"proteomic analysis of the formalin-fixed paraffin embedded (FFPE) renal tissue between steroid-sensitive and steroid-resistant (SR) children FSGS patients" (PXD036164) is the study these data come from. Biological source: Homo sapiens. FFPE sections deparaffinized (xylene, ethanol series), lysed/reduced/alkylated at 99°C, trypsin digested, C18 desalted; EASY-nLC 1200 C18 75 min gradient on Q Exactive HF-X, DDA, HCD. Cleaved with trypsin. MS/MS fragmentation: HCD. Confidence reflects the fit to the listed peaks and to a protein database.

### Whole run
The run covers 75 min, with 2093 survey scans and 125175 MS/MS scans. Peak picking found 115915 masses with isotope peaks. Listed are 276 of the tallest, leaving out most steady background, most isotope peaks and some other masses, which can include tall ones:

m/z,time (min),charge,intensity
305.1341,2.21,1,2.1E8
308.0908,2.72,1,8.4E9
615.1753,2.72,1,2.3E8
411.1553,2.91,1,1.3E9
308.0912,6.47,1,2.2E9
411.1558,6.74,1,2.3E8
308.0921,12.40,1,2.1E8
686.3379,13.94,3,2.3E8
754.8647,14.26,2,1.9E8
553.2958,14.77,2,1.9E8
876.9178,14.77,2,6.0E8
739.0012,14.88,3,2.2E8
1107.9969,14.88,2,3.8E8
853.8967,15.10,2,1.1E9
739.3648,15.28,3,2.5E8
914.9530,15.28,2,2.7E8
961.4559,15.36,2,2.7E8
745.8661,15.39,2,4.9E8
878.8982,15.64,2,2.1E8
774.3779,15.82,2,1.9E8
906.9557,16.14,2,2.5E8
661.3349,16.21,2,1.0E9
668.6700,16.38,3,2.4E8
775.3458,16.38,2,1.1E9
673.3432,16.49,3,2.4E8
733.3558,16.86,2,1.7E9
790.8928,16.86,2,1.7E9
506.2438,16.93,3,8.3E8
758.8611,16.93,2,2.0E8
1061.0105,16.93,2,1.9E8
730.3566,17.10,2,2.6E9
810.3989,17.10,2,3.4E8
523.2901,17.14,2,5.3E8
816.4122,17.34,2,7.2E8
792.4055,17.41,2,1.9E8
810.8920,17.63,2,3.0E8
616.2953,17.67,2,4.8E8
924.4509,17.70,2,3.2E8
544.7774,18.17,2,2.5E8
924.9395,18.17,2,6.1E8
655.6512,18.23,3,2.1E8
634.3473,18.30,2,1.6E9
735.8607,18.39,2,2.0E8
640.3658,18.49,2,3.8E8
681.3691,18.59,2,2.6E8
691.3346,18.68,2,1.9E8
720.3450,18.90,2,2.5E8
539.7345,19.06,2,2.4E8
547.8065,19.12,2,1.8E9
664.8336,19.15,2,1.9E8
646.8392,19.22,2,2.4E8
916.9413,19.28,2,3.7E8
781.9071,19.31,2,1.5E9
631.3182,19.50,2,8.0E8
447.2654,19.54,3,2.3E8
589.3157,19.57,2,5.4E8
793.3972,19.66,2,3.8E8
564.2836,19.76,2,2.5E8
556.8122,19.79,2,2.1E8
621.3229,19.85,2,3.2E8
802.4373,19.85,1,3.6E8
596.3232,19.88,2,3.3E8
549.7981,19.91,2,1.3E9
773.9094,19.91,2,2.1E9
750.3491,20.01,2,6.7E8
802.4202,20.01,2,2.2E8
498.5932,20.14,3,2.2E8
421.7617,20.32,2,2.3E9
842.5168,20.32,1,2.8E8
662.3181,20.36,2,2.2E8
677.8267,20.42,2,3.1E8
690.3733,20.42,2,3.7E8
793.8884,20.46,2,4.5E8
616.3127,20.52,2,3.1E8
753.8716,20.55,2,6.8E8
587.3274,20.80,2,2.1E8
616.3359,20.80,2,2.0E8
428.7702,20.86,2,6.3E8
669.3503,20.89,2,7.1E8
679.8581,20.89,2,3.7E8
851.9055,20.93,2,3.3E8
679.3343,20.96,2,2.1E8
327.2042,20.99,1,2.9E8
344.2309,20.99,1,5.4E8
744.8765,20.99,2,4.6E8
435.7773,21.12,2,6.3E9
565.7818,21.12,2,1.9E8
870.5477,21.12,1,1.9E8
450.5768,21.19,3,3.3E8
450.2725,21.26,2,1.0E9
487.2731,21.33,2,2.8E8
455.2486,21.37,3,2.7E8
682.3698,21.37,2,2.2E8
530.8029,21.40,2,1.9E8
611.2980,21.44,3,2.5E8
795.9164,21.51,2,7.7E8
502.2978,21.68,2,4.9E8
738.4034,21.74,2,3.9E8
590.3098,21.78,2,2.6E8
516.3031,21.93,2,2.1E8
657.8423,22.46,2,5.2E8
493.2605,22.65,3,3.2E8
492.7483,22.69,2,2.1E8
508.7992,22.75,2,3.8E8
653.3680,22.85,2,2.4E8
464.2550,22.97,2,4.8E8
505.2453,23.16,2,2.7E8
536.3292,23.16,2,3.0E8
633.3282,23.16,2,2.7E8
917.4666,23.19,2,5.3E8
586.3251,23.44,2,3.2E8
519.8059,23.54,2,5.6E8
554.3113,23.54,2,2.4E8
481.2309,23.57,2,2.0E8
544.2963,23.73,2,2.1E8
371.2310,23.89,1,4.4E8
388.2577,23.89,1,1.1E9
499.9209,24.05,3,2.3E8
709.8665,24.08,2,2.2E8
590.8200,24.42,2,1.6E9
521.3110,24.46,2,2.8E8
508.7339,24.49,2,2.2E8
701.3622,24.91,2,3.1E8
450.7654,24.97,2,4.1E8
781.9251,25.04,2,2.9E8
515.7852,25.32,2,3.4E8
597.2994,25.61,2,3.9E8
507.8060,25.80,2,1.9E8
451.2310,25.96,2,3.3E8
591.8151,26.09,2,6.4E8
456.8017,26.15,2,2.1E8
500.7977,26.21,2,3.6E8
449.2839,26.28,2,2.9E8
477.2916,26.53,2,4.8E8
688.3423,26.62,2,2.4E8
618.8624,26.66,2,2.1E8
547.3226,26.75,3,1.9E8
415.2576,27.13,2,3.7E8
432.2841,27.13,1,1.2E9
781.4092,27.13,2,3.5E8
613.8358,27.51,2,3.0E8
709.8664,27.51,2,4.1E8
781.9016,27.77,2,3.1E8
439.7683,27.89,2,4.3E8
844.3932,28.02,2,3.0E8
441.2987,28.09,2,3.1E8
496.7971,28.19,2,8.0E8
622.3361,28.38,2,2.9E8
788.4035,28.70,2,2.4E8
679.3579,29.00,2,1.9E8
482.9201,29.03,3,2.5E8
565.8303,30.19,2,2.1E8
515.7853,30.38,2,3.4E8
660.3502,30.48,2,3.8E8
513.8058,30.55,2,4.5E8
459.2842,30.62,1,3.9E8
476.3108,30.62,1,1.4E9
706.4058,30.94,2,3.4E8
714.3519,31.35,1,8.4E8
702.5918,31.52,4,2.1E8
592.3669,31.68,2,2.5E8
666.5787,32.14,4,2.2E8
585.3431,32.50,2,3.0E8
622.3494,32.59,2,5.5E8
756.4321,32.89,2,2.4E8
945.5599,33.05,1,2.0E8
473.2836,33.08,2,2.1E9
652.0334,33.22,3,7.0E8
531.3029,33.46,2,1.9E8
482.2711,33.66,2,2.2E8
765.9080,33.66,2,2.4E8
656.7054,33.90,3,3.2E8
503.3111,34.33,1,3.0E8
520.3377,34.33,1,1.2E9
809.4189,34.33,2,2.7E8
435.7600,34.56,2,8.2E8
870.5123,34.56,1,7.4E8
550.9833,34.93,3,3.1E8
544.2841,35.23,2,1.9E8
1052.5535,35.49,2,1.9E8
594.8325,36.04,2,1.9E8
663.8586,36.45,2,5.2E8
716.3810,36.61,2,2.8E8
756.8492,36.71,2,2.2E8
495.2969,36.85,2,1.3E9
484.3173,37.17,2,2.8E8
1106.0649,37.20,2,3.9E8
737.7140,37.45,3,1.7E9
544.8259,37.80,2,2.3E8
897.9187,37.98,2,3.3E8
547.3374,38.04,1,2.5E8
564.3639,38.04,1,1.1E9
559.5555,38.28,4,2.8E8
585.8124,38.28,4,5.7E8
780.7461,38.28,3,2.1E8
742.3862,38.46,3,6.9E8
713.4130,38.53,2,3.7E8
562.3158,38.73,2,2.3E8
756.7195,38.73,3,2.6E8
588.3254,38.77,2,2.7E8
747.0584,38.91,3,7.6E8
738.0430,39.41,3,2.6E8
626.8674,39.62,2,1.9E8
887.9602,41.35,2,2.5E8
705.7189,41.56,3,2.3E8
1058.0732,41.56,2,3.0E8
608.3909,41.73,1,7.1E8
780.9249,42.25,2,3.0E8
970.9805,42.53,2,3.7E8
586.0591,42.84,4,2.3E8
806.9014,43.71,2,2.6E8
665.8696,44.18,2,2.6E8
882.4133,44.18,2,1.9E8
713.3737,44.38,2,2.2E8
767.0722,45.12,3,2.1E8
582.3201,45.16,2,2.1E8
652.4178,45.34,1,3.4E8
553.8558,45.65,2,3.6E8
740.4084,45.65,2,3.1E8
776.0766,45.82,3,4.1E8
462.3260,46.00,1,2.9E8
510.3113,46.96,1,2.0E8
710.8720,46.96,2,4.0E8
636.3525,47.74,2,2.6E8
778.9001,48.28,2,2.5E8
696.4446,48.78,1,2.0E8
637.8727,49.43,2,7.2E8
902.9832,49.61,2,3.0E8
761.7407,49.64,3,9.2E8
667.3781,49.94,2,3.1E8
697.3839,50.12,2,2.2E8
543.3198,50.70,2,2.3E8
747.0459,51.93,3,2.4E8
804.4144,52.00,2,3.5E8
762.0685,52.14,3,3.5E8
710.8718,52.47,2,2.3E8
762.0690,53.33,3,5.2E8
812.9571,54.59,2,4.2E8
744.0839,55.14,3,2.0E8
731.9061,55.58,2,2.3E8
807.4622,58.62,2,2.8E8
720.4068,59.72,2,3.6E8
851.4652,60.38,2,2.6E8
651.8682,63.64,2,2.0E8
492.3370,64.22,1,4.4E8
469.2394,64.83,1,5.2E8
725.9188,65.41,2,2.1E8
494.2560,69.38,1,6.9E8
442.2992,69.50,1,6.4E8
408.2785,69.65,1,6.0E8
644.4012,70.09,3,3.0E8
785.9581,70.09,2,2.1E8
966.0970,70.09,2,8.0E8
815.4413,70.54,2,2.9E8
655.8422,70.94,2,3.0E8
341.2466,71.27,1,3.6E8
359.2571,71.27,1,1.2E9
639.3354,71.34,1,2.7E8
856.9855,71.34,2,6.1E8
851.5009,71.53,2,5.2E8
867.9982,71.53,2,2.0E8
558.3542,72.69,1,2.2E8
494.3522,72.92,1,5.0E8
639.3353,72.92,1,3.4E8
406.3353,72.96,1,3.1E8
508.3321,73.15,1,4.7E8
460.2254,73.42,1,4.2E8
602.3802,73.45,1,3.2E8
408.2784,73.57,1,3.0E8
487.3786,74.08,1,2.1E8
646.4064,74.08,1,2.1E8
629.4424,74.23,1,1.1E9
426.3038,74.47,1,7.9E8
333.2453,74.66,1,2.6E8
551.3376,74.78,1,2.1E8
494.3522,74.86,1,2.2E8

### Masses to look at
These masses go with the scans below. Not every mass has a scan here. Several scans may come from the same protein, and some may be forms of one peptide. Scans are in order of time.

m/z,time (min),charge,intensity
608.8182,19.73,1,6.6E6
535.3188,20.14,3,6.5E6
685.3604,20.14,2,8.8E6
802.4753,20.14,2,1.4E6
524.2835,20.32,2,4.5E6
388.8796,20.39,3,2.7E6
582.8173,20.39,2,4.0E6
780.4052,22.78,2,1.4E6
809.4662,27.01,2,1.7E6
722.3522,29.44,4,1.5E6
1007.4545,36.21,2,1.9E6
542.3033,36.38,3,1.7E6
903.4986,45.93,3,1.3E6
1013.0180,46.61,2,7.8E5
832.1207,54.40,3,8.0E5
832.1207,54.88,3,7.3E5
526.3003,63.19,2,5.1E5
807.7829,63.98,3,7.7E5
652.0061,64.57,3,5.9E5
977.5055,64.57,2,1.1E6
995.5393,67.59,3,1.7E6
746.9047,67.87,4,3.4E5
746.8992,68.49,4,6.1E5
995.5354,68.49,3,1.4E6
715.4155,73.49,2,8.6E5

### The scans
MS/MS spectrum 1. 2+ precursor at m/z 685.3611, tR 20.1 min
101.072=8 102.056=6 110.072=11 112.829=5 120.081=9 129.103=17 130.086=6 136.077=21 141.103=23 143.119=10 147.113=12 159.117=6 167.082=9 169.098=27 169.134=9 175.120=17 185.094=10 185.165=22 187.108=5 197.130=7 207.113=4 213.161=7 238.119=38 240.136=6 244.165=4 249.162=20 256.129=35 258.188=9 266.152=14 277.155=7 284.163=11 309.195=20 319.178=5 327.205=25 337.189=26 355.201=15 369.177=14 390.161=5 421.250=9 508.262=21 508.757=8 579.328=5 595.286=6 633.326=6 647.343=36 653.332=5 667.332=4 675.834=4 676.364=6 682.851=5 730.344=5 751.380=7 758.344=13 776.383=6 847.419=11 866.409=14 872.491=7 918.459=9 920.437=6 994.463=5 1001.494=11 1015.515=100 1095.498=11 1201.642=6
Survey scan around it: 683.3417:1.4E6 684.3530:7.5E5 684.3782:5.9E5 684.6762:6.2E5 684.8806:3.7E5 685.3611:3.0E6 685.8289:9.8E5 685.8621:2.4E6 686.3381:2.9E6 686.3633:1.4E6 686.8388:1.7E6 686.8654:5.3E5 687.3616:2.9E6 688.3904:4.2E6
Putative IDs:
- APSVPAAEPE(+14.02)YPK (medium)
Peak assignments: y1 at 147.113, y2 at 244.165, y5 at 647.343, y6 at 776.383, y7 at 847.419, y8 at 918.459, y9 at 1015.515, y9^2 at 508.262, b2 at 169.098, b3 at 256.129, b4 at 355.201, y1-H2O at 129.103, y1-NH3 at 130.086, b3-H2O at 238.119, b4-H2O at 337.189, a2 at 141.103, a4 at 327.205, internal PS-H2O at 167.082, internal VP-CO at 169.134, internal PS at 185.094, internal SV at 187.108, internal VP at 197.130, internal PAA at 240.136, internal PSV-H2O at 266.152, internal PSV at 284.163, internal PAAE at 369.177, Imm-E at 102.056, Imm-Y at 136.077

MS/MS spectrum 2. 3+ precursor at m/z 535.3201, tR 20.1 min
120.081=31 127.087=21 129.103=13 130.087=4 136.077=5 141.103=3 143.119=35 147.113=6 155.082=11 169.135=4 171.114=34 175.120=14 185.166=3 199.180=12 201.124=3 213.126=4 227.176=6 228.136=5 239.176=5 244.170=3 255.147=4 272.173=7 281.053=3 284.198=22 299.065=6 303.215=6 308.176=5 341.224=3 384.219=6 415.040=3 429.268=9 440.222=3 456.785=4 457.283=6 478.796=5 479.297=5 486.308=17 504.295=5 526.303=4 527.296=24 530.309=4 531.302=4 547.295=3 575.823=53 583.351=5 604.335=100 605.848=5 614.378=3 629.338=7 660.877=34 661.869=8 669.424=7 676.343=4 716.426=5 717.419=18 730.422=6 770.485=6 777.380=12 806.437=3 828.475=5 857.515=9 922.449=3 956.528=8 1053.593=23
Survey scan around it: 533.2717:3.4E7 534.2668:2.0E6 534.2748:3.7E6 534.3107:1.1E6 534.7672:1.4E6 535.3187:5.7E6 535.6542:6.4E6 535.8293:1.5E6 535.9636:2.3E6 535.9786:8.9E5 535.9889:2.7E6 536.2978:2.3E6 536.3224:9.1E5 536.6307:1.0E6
Putative IDs:
- AVLLGPPGAGK(+14.02)GTQAPR (fairly high)
Peak assignments: y1 at 175.120, y2 at 272.173, y6 at 629.338, y8 at 828.475, y10 at 956.528, y11 at 1053.593, y11^2 at 527.296, y12^2 at 575.823, y13^2 at 604.335, y14^2 at 660.877, y15^2 at 717.419, b2 at 171.114, b3 at 284.198, y2-NH3 at 255.147, b11-H2O^2 at 479.297, a2 at 143.119, internal GP-CO at 127.087, internal GP at 155.082, internal LL-CO at 199.180, internal LL at 227.176

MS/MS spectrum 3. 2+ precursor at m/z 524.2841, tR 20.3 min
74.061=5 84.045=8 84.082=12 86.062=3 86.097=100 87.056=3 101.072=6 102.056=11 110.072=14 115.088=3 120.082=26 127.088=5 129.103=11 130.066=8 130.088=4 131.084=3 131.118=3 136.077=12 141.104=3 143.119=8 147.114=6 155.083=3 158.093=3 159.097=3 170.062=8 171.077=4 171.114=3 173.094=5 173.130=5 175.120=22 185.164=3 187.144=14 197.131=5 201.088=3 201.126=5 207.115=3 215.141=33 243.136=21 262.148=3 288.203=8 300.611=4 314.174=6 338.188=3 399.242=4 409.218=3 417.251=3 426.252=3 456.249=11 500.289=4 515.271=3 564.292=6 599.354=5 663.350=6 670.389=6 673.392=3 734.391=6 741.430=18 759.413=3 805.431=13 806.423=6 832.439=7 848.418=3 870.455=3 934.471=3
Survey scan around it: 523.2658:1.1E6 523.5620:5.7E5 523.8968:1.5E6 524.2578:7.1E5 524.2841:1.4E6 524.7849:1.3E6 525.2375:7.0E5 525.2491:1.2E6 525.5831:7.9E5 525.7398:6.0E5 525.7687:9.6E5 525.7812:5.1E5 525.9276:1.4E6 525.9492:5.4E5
Putative IDs:
- LEAAVM(+15.99)ELR (high)
Peak assignments: y1 at 175.120, y2 at 288.203, y3 at 417.251, y4 at 564.292, y5 at 663.350, y6 at 734.391, y7 at 805.431, y8 at 934.471, b2 at 243.136, b3 at 314.174, y1-NH3 at 158.093, y3-H2O at 399.242, y4-CH4SO at 500.289, y5-CH4SO at 599.354, y6-CH4SO at 670.389, y7-CH4SO at 741.430, a2 at 215.141, p-H2O^2 at 515.271, internal AV-CO at 143.119, internal AV at 171.114, internal EA-CO at 173.094, internal EA at 201.088, Imm-E-H2O at 84.045, Imm-L/I at 86.097, Imm-E at 102.056

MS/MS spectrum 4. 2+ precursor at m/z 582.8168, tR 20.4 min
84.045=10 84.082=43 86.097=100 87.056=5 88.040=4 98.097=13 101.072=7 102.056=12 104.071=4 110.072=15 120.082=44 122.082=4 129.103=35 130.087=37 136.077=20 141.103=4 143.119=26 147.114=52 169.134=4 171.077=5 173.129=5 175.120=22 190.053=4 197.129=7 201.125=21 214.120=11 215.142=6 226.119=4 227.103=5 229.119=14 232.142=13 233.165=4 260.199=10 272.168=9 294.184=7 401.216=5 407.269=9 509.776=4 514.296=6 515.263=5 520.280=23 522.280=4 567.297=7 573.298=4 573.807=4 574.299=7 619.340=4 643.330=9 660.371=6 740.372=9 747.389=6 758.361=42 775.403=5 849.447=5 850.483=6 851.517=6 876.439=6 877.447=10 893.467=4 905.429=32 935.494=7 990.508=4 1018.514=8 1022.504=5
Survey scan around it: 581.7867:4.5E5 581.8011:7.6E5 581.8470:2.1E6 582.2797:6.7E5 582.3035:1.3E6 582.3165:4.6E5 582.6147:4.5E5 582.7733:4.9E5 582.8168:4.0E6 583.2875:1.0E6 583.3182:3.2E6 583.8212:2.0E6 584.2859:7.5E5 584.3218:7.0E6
Putative IDs:
- K(+14.02)ELEEDFIK (fairly high)
Peak assignments: y1 at 147.114, y2 at 260.199, y3 at 407.269, y7 at 893.467, y8 at 1022.504, b4 at 514.296, b5 at 643.330, b6 at 758.361, b7 at 905.429, b8 at 1018.514, y1-H2O at 129.103, y1-NH3 at 130.087, y7-NH3 at 876.439, p-H2O^2 at 573.807, p-NH3^2 at 574.299, Imm-E-H2O at 84.045, Imm-K-NH3 at 84.082, Imm-L/I at 86.097, Imm-D at 88.040, Imm-E at 102.056, Imm-F at 120.082

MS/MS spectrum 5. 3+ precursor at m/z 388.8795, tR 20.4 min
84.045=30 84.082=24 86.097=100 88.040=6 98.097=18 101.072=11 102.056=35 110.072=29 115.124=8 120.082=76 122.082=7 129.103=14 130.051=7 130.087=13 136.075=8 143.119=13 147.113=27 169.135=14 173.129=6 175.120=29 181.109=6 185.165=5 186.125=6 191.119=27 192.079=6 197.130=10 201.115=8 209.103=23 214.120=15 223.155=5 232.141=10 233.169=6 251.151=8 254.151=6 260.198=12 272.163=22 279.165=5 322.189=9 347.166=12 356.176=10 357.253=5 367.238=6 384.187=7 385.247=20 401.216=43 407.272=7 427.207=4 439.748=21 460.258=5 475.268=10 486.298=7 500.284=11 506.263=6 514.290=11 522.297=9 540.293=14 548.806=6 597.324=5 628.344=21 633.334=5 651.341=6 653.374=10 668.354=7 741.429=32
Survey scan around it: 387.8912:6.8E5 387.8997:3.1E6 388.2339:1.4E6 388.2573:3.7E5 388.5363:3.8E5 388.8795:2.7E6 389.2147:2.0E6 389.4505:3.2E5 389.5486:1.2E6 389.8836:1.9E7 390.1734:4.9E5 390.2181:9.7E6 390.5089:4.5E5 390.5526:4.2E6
The same neutral mass as scan 4, in a different charge state and at about the same time. Recurring here: that scan's b4, y1, y2 and y3.
Putative IDs:
- K(+14.02)ELEEDFIK (fairly high)
Peak assignments: y1 at 147.113, y2 at 260.198, y3 at 407.272, y4 at 522.297, y5 at 651.341, b2 at 272.163, b3 at 385.247, b4 at 514.290, y1-H2O at 129.103, y1-NH3 at 130.087, y5-H2O at 633.334, b2-H2O at 254.151, b3-H2O at 367.238, a1 at 115.124, a3 at 357.253, a4 at 486.298, Imm-E-H2O at 84.045, Imm-K-NH3 at 84.082, Imm-L/I at 86.097, Imm-D at 88.040, Imm-E at 102.056, Imm-F at 120.082

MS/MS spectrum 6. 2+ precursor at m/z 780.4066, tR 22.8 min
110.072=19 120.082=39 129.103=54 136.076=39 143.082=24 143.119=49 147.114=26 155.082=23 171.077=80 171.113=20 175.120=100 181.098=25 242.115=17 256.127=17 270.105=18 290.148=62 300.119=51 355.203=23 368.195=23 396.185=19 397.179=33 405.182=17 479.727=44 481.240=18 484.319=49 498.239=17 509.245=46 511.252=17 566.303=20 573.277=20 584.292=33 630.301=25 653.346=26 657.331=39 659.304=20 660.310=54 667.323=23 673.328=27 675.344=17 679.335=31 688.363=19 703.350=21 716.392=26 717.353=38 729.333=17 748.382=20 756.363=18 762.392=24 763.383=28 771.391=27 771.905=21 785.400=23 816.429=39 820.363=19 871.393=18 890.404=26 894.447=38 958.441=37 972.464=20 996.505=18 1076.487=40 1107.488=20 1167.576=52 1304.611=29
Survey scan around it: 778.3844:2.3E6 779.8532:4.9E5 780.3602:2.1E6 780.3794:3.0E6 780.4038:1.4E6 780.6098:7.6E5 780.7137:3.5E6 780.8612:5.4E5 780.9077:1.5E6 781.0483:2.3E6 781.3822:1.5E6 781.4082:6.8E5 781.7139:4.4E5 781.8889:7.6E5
Putative IDs:
- K(+14.02)ILDSVGIEADDDR (low)
Peak assignments: y1 at 175.120, y2 at 290.148, y3 at 405.182, y8 at 890.404, y10 at 1076.487, y12 at 1304.611, b4 at 484.319, p-H2O^2 at 771.391, p-NH3^2 at 771.905

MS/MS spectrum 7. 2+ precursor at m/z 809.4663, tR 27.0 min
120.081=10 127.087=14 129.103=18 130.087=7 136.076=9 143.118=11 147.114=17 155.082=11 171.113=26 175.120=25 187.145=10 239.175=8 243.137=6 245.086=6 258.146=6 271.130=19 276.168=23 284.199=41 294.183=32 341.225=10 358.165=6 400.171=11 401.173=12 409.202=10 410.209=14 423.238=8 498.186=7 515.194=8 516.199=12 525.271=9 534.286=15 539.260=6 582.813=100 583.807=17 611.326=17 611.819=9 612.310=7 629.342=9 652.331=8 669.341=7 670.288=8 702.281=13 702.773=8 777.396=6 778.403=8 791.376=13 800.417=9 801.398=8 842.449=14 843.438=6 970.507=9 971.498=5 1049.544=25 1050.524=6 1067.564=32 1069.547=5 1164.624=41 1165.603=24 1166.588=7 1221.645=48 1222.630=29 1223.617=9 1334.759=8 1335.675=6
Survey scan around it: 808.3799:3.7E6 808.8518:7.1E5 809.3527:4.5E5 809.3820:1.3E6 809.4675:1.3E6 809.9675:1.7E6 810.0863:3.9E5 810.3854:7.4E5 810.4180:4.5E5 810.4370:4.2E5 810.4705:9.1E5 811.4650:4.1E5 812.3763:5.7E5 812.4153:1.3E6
Relative to scan 2, this peptide measures about 13.98 Da heavier. Recurring here: scan 2's b2, b3, y1 and y6. Moved by the same mass, divided by the ion's charge: scan 2's y8 to 842.449, y10 to 970.507, y11 to 1067.564, y11^2 to 534.286, y12^2 to 582.813.
Putative IDs:
- AVLLGPPGAGK(+27.99)GTQAPR (fairly high)
Peak assignments: y1 at 175.120, y6 at 629.342, y8 at 842.449, y10 at 970.507, y11 at 1067.564, y11^2 at 534.286, y12 at 1164.624, y12^2 at 582.813, y13 at 1221.645, y13^2 at 611.326, b2 at 171.113, b3 at 284.199, y6-NH3 at 612.310, y11-H2O at 1049.544, y11-NH3 at 1050.524, y11-H2O^2 at 525.271, a2 at 143.118, internal GP-CO at 127.087, internal GP at 155.082

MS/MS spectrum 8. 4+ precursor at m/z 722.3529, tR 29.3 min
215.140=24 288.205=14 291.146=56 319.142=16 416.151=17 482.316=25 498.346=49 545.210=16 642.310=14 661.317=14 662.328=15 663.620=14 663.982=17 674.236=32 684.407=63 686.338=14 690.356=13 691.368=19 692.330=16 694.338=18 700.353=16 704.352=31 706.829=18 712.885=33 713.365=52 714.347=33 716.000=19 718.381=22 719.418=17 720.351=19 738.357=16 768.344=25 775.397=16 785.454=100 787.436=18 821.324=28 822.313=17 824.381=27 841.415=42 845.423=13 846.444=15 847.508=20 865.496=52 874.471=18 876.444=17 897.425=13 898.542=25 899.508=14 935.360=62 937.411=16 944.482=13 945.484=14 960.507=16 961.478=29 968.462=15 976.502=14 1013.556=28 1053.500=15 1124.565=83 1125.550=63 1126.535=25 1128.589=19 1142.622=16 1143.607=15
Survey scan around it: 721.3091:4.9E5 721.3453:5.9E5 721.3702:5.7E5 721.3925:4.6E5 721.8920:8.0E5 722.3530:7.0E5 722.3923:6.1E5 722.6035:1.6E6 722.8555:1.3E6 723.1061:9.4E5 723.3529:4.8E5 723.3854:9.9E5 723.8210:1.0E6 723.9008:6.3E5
Putative IDs: no confident match

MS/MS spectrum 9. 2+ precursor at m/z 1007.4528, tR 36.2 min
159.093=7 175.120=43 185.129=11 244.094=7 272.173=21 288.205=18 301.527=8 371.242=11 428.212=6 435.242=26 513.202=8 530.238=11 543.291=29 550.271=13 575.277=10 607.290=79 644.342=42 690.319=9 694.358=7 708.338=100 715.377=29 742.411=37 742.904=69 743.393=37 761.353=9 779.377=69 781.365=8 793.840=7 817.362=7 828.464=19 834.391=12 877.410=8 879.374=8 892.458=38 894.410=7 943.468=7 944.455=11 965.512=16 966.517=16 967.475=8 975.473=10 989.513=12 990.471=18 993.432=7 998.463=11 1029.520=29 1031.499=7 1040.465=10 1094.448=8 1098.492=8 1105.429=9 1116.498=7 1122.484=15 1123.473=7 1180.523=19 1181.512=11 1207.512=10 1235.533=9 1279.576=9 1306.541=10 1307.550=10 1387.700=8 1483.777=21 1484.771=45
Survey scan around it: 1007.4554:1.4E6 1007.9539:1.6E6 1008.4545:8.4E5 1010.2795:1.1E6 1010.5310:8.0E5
Putative IDs:
- LAENFC(+57.02)VC(+47.98)HLATGDM(+15.99)LR (fairly high)
Peak assignments: y1 at 175.120, y2 at 288.205, y3 at 435.242, y4 at 550.271, y5 at 607.290, y6 at 708.338, y7 at 779.377, y8 at 892.458, y9 at 1029.520, y10 at 1180.523, y11 at 1279.576, y13^2 at 793.840, b2 at 185.129, b4 at 428.212, b5 at 575.277, b7 at 834.391, b10 at 1235.533, b11 at 1306.541, y3-CH4SO at 371.242, y5-CH4SO at 543.291, y6-CH4SO at 644.342, y6-H2O at 690.319, y7-CH4SO at 715.377, y7-H2O at 761.353, y8-CH4SO at 828.464, b7-NH3 at 817.362, b9-NH3 at 1105.429, p-H2O^2 at 998.463, internal EN at 244.094, b11 M+1 at 1307.550

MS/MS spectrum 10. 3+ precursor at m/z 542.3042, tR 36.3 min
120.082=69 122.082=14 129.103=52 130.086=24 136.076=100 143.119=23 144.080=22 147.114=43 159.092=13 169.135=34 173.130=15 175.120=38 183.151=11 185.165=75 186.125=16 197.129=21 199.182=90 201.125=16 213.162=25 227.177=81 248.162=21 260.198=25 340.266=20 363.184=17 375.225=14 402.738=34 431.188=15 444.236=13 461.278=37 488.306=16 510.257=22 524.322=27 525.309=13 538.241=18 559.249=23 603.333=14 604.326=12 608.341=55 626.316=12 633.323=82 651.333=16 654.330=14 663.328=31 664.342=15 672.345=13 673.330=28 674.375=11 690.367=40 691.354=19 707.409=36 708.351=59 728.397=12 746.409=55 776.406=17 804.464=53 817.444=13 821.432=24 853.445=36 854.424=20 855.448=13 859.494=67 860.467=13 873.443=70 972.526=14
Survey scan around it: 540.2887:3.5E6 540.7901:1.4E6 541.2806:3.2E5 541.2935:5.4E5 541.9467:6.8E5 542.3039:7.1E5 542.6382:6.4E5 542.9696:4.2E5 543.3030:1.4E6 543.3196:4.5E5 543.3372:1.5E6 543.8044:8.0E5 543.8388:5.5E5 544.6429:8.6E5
Putative IDs:
- GGQTH(+57.02)LGLPVFNTVK (low)
- (+57.02)-GGQTHLGLPVFNTVK (very low)
Localization is not certain.
Peak assignments, assuming the first: y1 at 147.114, y4 at 461.278, y5 at 608.341, y6 at 707.409, y7 at 804.464, y7^2 at 402.738, b5 at 538.241, b6 at 651.333, b7 at 708.351, b8 at 821.432, b13^2 at 690.367, y1-H2O at 129.103, y1-NH3 at 130.086, b6-H2O at 633.323, Imm-F at 120.082

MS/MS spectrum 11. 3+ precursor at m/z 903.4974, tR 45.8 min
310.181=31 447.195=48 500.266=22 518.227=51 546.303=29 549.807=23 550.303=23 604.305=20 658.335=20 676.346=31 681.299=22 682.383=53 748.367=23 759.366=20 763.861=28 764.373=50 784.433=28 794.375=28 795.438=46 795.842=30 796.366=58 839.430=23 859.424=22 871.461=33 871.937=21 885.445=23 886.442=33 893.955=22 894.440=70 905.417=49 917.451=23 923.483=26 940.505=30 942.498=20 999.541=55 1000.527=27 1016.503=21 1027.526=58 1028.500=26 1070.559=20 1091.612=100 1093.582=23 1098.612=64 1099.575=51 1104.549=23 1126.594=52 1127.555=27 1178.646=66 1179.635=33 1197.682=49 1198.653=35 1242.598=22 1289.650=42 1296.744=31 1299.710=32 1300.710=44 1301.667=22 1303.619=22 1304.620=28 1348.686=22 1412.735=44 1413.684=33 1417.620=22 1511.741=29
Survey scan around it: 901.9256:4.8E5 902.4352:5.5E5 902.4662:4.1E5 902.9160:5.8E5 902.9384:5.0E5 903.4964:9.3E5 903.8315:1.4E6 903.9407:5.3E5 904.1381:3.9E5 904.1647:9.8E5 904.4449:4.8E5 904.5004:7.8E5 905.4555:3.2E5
Putative IDs:
- EK(+14.02)ISALQSAGVVVSM(+15.99)SPAQLGTTIYK (very low)
- E(+14.02)KISALQSAGVVVSM(+15.99)SPAQLGTTIYK (very low)
Localization is not certain.
Peak assignments, assuming the first: y2 at 310.181, y6 at 682.383, y10 at 1091.612, y10^2 at 546.303, y11 at 1178.646, y13 at 1412.735, b10 at 999.541, b11 at 1098.612, b11^2 at 549.807, b12 at 1197.682, b13 at 1296.744, b11^2 M+1 at 550.303

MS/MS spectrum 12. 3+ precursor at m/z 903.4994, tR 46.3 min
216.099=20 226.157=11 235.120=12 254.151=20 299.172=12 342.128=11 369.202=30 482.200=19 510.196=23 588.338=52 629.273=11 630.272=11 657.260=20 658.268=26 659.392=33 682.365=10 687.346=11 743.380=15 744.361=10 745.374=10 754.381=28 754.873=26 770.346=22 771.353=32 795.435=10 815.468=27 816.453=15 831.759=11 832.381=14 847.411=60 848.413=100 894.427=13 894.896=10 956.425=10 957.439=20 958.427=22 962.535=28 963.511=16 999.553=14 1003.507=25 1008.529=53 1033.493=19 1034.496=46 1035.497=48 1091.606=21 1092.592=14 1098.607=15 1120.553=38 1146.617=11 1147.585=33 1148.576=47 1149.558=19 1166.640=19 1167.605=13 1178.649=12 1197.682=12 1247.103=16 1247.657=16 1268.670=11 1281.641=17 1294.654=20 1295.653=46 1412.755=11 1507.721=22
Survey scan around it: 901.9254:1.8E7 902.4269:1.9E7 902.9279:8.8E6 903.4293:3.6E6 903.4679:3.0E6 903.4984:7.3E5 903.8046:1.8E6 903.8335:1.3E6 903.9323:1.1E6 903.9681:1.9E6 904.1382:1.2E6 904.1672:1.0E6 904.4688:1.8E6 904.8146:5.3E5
Putative IDs:
- EK(+14.02)ISALQSAGVVVSM(+15.99)SPAQLGTTIYK (very low)
- E(+14.02)KISALQSAGVVVSM(+15.99)SPAQLGTTIYK (very low)
Localization is not certain.
Peak assignments, assuming the first: y6 at 682.365, y10 at 1091.606, y11 at 1178.649, b10 at 999.553, b11 at 1098.607, b12 at 1197.682, b2-H2O at 254.151

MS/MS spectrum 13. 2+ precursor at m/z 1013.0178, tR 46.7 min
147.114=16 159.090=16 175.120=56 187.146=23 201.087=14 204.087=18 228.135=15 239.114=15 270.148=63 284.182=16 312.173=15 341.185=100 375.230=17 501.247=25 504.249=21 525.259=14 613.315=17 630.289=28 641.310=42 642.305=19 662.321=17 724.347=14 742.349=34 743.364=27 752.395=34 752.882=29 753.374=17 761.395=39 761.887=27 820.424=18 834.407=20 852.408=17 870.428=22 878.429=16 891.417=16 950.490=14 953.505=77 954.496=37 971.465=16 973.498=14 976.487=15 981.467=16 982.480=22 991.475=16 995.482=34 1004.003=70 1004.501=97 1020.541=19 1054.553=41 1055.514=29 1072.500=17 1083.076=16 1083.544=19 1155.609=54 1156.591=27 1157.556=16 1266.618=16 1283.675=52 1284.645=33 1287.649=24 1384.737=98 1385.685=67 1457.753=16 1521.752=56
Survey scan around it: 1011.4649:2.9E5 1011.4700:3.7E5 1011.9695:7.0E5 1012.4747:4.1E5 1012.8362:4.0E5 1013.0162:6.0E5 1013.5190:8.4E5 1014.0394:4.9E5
Putative IDs:
- (+27.99)-LQAYHTQTTPLIEYYR (fairly high)
Peak assignments: y1 at 175.120, y3 at 501.247, y4 at 630.289, y5 at 743.364, y7 at 953.505, y8 at 1054.553, y9 at 1155.609, y10 at 1283.675, y11 at 1384.737, y12 at 1521.752, y12^2 at 761.395, y14^2 at 878.429, b2 at 270.148, b3 at 341.185, b4 at 504.249, b5 at 641.310, b6 at 742.349, b8 at 971.465, b9 at 1072.500, y10-NH3 at 1266.618, y12-H2O^2 at 752.395, y12-NH3^2 at 752.882, y13-NH3^2 at 834.407, b6-H2O at 724.347, b7-H2O at 852.408, a5 at 613.315, p-H2O^2 at 1004.003, p-NH3^2 at 1004.501, internal HT at 239.114

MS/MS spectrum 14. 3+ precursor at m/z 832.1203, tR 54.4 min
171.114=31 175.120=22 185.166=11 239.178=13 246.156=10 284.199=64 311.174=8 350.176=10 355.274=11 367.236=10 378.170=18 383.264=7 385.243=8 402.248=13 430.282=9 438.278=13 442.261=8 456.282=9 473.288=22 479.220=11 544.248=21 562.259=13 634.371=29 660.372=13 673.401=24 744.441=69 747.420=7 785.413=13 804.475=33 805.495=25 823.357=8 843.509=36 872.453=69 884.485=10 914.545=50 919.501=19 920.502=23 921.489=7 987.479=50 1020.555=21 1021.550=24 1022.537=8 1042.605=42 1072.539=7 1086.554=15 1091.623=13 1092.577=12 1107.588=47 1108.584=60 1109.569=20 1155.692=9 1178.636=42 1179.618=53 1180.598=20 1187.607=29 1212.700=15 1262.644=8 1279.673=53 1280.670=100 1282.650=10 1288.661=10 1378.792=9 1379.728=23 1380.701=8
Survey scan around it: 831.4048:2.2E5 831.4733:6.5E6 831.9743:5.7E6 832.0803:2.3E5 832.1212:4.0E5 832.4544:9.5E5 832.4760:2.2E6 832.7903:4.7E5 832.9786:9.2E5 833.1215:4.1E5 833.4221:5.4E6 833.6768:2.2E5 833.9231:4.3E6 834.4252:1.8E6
Putative IDs:
- (+57.02)-ISALQSAGVVVSM(+15.99)SPAQLGTTIYK (very low)
Peak assignments: y10 at 1091.623, y11 at 1178.636, y18^2 at 919.501, b1 at 171.114, b4 at 442.261, b8 at 785.413, b9 at 884.485, b3-H2O at 311.174

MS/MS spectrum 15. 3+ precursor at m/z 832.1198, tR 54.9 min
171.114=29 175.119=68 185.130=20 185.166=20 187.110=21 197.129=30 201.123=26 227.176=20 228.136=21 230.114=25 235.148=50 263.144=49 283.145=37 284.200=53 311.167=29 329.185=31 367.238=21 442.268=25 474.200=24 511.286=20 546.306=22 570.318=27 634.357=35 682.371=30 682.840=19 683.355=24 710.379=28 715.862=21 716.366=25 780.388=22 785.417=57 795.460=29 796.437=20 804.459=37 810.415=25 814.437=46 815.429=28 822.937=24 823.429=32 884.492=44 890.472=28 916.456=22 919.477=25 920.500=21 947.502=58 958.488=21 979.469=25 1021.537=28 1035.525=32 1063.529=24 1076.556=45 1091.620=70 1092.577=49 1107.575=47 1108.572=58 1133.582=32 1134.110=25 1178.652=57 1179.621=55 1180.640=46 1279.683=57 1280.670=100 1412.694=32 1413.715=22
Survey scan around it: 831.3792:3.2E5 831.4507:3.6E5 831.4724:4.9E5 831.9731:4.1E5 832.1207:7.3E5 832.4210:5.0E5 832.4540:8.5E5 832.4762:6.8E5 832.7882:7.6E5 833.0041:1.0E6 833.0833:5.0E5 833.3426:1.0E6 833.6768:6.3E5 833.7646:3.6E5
Putative IDs:
- (+57.02)-ISALQSAGVVVSM(+15.99)SPAQLGTTIYK (medium)
Peak assignments: y6 at 682.371, y7 at 795.460, y10 at 1091.620, y10^2 at 546.306, y11 at 1178.652, y13 at 1412.694, y18^2 at 919.477, b1 at 171.114, b3 at 329.185, b4 at 442.268, b5 at 570.318, b8 at 785.417, b9 at 884.492, b3-H2O at 311.167, b7-H2O at 710.379, internal AGV at 228.136

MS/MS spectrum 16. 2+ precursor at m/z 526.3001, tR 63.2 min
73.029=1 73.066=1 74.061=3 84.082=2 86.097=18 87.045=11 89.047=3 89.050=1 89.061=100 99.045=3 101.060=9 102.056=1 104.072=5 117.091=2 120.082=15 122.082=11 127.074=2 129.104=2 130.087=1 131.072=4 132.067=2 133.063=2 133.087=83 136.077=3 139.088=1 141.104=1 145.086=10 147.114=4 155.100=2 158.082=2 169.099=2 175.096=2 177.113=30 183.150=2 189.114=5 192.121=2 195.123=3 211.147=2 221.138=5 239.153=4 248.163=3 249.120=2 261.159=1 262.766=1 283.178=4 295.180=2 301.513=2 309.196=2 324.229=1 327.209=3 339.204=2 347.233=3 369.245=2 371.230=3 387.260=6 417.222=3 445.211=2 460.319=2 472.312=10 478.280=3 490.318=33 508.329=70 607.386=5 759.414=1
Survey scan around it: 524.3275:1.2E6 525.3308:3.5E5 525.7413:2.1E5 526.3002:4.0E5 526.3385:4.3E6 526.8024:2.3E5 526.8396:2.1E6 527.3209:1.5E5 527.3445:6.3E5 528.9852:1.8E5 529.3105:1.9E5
Putative IDs:
- (-17.03)-QSFVFIVTK (fairly high)
Peak assignments: y1 at 147.114, y2 at 248.163, y3 at 347.233, y4 at 460.319, y5 at 607.386, b4 at 445.211, y1-H2O at 129.104, y1-NH3 at 130.087, Imm-T at 74.061, Imm-K-NH3 at 84.082, Imm-L/I at 86.097, Imm-F at 120.082

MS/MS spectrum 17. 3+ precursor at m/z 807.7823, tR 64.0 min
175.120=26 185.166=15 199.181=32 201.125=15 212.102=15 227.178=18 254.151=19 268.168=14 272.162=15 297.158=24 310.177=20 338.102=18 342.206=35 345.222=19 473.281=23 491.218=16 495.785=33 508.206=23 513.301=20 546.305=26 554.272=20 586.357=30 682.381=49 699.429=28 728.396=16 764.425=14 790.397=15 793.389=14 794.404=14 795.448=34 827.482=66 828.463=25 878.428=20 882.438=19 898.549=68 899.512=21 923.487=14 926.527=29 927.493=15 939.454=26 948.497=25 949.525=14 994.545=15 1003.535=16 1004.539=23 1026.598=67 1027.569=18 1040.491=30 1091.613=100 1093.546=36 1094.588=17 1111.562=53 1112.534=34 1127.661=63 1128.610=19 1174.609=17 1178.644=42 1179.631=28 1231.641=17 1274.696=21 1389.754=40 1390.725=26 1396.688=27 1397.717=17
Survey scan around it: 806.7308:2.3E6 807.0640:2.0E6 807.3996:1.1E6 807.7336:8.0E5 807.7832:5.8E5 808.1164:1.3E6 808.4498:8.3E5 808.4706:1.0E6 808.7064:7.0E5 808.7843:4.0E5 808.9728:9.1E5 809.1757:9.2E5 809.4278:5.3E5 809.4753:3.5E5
Putative IDs:
- ISALQSAGVVVSMSPAQLGTTIYK (high)
Peak assignments: y2 at 310.177, y6 at 682.381, y7 at 795.448, y9 at 994.545, y10 at 1091.613, y10^2 at 546.305, y11 at 1178.644, y13 at 1396.688, b2 at 201.125, b3 at 272.162, b5 at 513.301, b8 at 728.396, b10 at 926.527, b3-H2O at 254.151, internal PAQ at 297.158

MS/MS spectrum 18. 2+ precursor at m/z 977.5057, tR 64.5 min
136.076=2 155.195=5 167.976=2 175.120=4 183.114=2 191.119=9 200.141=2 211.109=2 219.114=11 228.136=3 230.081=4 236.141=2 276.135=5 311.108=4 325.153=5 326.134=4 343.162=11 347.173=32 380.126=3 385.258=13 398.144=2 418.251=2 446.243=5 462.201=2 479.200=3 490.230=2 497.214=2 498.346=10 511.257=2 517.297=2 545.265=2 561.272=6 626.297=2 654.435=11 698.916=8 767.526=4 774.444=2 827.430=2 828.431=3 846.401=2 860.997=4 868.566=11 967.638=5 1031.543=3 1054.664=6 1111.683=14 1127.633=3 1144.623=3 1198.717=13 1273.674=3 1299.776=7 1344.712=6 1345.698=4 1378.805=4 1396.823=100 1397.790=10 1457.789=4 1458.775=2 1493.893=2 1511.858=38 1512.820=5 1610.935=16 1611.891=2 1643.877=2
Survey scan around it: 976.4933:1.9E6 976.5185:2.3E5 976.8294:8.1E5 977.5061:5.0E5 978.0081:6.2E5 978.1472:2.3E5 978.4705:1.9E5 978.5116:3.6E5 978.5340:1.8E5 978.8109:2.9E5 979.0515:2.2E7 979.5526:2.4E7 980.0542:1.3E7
Putative IDs:
- YM(+15.99)SVIAELEQSGLGAELK (fairly high)
Peak assignments: y5 at 517.297, y8 at 774.444, y10 at 1031.543, y11 at 1144.623, y12 at 1273.674, y13 at 1344.712, y14 at 1457.789, y16 at 1643.877, b2 at 311.108, b3 at 398.144, b4 at 497.214, b3-H2O at 380.126, b4-H2O at 479.200, Imm-Y at 136.076

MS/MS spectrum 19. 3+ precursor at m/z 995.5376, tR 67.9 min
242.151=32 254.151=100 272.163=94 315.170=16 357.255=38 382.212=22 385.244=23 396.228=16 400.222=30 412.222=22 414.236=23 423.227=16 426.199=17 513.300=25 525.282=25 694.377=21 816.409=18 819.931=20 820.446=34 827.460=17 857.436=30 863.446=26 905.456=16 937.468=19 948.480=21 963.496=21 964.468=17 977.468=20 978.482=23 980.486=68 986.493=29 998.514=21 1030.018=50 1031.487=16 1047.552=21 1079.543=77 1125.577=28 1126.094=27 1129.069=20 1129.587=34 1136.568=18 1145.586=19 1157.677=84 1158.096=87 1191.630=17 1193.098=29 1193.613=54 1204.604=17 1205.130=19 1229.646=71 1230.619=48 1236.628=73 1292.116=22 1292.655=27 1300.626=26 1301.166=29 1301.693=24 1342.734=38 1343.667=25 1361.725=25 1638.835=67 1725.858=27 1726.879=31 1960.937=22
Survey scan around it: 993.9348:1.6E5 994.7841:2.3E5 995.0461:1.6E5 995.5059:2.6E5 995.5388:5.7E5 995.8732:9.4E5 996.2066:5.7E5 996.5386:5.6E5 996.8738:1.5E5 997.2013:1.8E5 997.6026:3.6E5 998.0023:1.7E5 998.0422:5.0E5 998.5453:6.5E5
Putative IDs:
- ISALQSAGVVVSM(+15.99)SPAQLGTTIYK(+14.02)EFEK (very low)
- ISALQSAGVVVSM(+15.99)SPAQLGTTIYKE(+14.02)FEK (very low)
Localization is not certain.
Peak assignments, assuming the first: y3 at 423.227, y5 at 694.377, y6 at 857.436, y10 at 1229.646, y11 at 1342.734, y14^2 at 819.931, y15^2 at 863.446, y17^2 at 980.486, y18^2 at 1030.018, y19^2 at 1079.543, y23^2 at 1236.628, b3 at 272.163, b4 at 385.244, b5 at 513.300, b9 at 827.460, y19-CH4SO^2 at 1047.552, b3-H2O at 254.151

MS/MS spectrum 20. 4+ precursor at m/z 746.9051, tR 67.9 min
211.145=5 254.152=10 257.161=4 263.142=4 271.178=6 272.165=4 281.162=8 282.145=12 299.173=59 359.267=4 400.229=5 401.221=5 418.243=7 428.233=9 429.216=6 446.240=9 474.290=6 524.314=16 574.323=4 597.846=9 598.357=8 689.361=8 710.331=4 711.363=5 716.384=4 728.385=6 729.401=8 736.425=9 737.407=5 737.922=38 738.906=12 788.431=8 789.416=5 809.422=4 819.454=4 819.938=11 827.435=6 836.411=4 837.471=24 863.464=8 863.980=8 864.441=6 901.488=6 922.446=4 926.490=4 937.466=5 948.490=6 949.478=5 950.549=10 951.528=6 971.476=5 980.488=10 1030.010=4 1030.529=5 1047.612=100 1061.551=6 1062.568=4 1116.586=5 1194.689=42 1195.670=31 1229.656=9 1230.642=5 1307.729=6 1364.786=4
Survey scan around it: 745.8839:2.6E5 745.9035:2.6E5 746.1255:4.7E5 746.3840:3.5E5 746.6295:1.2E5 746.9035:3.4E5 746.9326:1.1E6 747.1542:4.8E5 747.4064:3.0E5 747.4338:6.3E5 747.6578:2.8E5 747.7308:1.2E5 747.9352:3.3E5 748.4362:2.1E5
Putative IDs:
- ISALQSAGVVVSM(+15.99)SPAQLGTTIYK(+14.02)EFEK (very low)
- ISALQSAGVVVSM(+15.99)SPAQLGTTIYKE(+14.02)FEK (very low)
- ISALQSAGVVVSM(+15.99)SPAQLGTTIYKEFE(+14.02)K (very low)
Localization is not certain.
Peak assignments, assuming the first: y6^2 at 429.216, y10 at 1229.656, y14^2 at 819.938, y15^2 at 863.464, y17^2 at 980.488, y18^2 at 1030.010, b3 at 272.165, b8 at 728.385, y17-CH4SO^2 at 948.490, y17-H2O^2 at 971.476, b3-H2O at 254.152, b8-NH3 at 711.363, b13-CH4SO at 1195.670

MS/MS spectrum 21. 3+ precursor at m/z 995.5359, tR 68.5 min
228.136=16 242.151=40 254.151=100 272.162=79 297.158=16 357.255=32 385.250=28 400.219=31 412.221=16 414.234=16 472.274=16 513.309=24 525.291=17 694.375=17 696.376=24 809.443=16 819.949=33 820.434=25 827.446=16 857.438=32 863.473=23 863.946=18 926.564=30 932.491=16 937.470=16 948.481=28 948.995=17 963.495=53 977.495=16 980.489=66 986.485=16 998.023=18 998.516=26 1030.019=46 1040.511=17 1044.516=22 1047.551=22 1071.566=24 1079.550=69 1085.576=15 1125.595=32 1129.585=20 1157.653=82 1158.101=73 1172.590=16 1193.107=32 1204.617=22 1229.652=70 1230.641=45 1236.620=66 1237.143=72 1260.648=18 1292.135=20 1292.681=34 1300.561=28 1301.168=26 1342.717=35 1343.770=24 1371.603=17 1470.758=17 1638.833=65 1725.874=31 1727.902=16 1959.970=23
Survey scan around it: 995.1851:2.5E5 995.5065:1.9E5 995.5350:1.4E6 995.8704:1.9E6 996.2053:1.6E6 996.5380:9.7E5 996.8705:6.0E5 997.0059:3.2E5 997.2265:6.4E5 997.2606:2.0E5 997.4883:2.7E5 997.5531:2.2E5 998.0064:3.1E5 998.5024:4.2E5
Putative IDs:
- ISALQSAGVVVSM(+15.99)SPAQLGTTIYK(+14.02)EFEK (low)
- ISALQSAGVVVSM(+15.99)SPAQLGTTIYKE(+14.02)FEK (very low)
- ISALQSAGVVVSM(+15.99)SPAQLGTTIYKEFE(+14.02)K (very low)
Localization is not certain.
Peak assignments, assuming the first: y5 at 694.375, y6 at 857.438, y8 at 1071.566, y10 at 1229.652, y11 at 1342.717, y12 at 1470.758, y14^2 at 819.949, y15 at 1725.874, y15^2 at 863.473, y17 at 1959.970, y17^2 at 980.489, y18^2 at 1030.019, y19^2 at 1079.550, y22^2 at 1193.107, y23^2 at 1236.620, b3 at 272.162, b4 at 385.250, b5 at 513.309, b9 at 827.446, y18-CH4SO^2 at 998.023, y19-CH4SO^2 at 1047.551, y24-NH3^2 at 1292.135, b3-H2O at 254.151, b9-H2O at 809.443, internal AGV at 228.136, internal LQ at 242.151, internal SALQ at 400.219, y18-CH4SO^2 M+1 at 998.516

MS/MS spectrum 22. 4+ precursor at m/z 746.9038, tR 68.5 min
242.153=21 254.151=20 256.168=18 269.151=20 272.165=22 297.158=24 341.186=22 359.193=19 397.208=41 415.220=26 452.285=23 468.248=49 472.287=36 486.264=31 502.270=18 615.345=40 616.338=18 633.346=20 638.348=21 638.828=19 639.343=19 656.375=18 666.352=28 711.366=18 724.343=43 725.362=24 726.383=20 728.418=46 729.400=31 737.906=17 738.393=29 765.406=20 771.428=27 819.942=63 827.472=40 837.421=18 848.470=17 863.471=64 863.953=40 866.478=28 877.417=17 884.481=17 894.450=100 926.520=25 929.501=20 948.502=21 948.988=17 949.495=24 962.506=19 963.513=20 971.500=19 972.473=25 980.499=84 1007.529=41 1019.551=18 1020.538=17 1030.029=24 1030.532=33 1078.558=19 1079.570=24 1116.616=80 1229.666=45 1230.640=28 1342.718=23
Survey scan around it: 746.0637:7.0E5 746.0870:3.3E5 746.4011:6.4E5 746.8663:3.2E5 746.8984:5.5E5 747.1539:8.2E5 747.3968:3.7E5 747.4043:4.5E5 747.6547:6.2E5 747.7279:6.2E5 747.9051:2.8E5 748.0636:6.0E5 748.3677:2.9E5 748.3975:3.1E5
Putative IDs:
- ISALQSAGVVVSM(+15.99)SPAQLGTTIYK(+14.02)EFEK (very low)
- ISALQSAGVVVSM(+15.99)SPAQLGTTIYKE(+14.02)FEK (very low)
- ISALQSAGVVVSM(+15.99)SPAQLGTTIYKEFE(+14.02)K (very low)
Localization is not certain.
Peak assignments, assuming the first: y10 at 1229.666, y11 at 1342.718, y13^2 at 771.428, y14^2 at 819.942, y15^2 at 863.471, y17^2 at 980.499, y18^2 at 1030.029, y19^2 at 1079.570, b3 at 272.165, b9 at 827.472, b10 at 926.520, y17-CH4SO^2 at 948.502, y17-H2O^2 at 971.500, b3-H2O at 254.151, b8-NH3 at 711.366, internal GVV at 256.168, internal PAQ at 297.158, y18^2 M+1 at 1030.532

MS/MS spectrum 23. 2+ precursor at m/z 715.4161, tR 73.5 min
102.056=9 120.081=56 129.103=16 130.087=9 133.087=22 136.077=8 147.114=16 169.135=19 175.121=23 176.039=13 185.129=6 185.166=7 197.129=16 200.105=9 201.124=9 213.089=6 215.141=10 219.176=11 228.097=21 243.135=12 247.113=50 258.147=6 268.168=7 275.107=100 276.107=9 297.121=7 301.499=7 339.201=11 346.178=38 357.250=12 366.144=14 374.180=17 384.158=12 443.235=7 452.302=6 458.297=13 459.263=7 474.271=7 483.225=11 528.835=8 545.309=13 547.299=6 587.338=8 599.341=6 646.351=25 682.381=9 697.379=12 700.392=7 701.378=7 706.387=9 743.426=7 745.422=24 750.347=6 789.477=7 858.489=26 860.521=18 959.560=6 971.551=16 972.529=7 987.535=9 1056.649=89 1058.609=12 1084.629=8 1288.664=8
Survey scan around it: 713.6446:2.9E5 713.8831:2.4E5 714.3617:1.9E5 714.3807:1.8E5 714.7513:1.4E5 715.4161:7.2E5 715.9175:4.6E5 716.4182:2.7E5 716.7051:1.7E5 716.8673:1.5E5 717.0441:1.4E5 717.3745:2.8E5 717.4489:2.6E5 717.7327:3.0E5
Putative IDs:
- (+27.99)-M(+15.99)VVPVAALFTPLK (fairly high)
Peak assignments: y1 at 147.114, y3 at 357.250, y4 at 458.297, y7 at 789.477, y8 at 860.521, y10 at 1056.649, y10^2 at 528.835, b1 at 176.039, b2 at 275.107, b3 at 374.180, b9 at 972.529, y1-H2O at 129.103, y1-NH3 at 130.087, a2 at 247.113, a3 at 346.178, internal VP-CO at 169.135, internal AL at 185.129, internal VP at 197.129, internal PVA at 268.168, internal PVAA at 339.201, internal LFTP at 459.263, Imm-F at 120.081

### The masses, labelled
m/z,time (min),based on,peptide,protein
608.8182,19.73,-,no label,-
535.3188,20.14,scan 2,AVLLGPPGAGK(+14.02)GTQAPR,AK2
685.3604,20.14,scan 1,APSVPAAEPE(+14.02)YPK (uncertain),"AK2, if the peptide is right"
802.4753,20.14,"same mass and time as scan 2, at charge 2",AVLLGPPGAGK(+14.02)GTQAPR,AK2
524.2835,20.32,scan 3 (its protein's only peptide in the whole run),LEAAVM(+15.99)ELR,KCP (rests on one peptide)
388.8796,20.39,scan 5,K(+14.02)ELEEDFIK,COTL1
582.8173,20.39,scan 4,K(+14.02)ELEEDFIK,COTL1
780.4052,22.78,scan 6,K(+14.02)ILDSVGIEADDDR (only a guess),"RPLP2, if the peptide is right"
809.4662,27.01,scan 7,AVLLGPPGAGK(+27.99)GTQAPR,AK2
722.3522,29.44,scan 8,no label,-
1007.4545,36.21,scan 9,LAENFC(+57.02)VC(+47.98)HLATGDM(+15.99)LR,AK2
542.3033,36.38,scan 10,GGQTH(+57.02)LGLPVFNTVK (uncertain),"SUCLG1, if the peptide is right"
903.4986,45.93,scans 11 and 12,EK(+14.02)ISALQSAGVVVSM(+15.99)SPAQLGTTIYK (only a guess),"SUCLG1, if the peptide is right"
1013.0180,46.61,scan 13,(+27.99)-LQAYHTQTTPLIEYYR,AK2
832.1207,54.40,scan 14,(+57.02)-ISALQSAGVVVSM(+15.99)SPAQLGTTIYK (only a guess),"SUCLG1, if the peptide is right"
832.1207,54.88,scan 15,(+57.02)-ISALQSAGVVVSM(+15.99)SPAQLGTTIYK (uncertain),"SUCLG1, if the peptide is right"
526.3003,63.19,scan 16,(-17.03)-QSFVFIVTK,PPCS
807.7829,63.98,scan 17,ISALQSAGVVVSMSPAQLGTTIYK,SUCLG1
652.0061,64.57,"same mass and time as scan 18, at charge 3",YM(+15.99)SVIAELEQSGLGAELK,ATPAF1
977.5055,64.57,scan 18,YM(+15.99)SVIAELEQSGLGAELK,ATPAF1
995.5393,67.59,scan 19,ISALQSAGVVVSM(+15.99)SPAQLGTTIYK(+14.02)EFEK (only a guess),"SUCLG1, if the peptide is right"
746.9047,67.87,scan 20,ISALQSAGVVVSM(+15.99)SPAQLGTTIYK(+14.02)EFEK (only a guess),"SUCLG1, if the peptide is right"
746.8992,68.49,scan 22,ISALQSAGVVVSM(+15.99)SPAQLGTTIYK(+14.02)EFEK (only a guess),"SUCLG1, if the peptide is right"
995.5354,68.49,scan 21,ISALQSAGVVVSM(+15.99)SPAQLGTTIYK(+14.02)EFEK (site uncertain),SUCLG1
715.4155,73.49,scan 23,(+27.99)-M(+15.99)VVPVAALFTPLK,SEC23A

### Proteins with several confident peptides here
- Scans 2, 7, 9 and 13: 3 peptides of Adenylate kinase 2, mitochondrial (AK2, P54819). These scans cover residues 18-51 and 187-202 of its 239 residues. Scan 1 may belong here too.
- Scans 17 and 21: 2 peptides of Succinate--CoA ligase [ADP/GDP-forming] subunit alpha, mitochondrial (SUCLG1, P53597). These scans cover residues 315-342 of its 346 residues. Scans 10, 11, 12, 14, 15, 19, 20 and 22 may belong here too.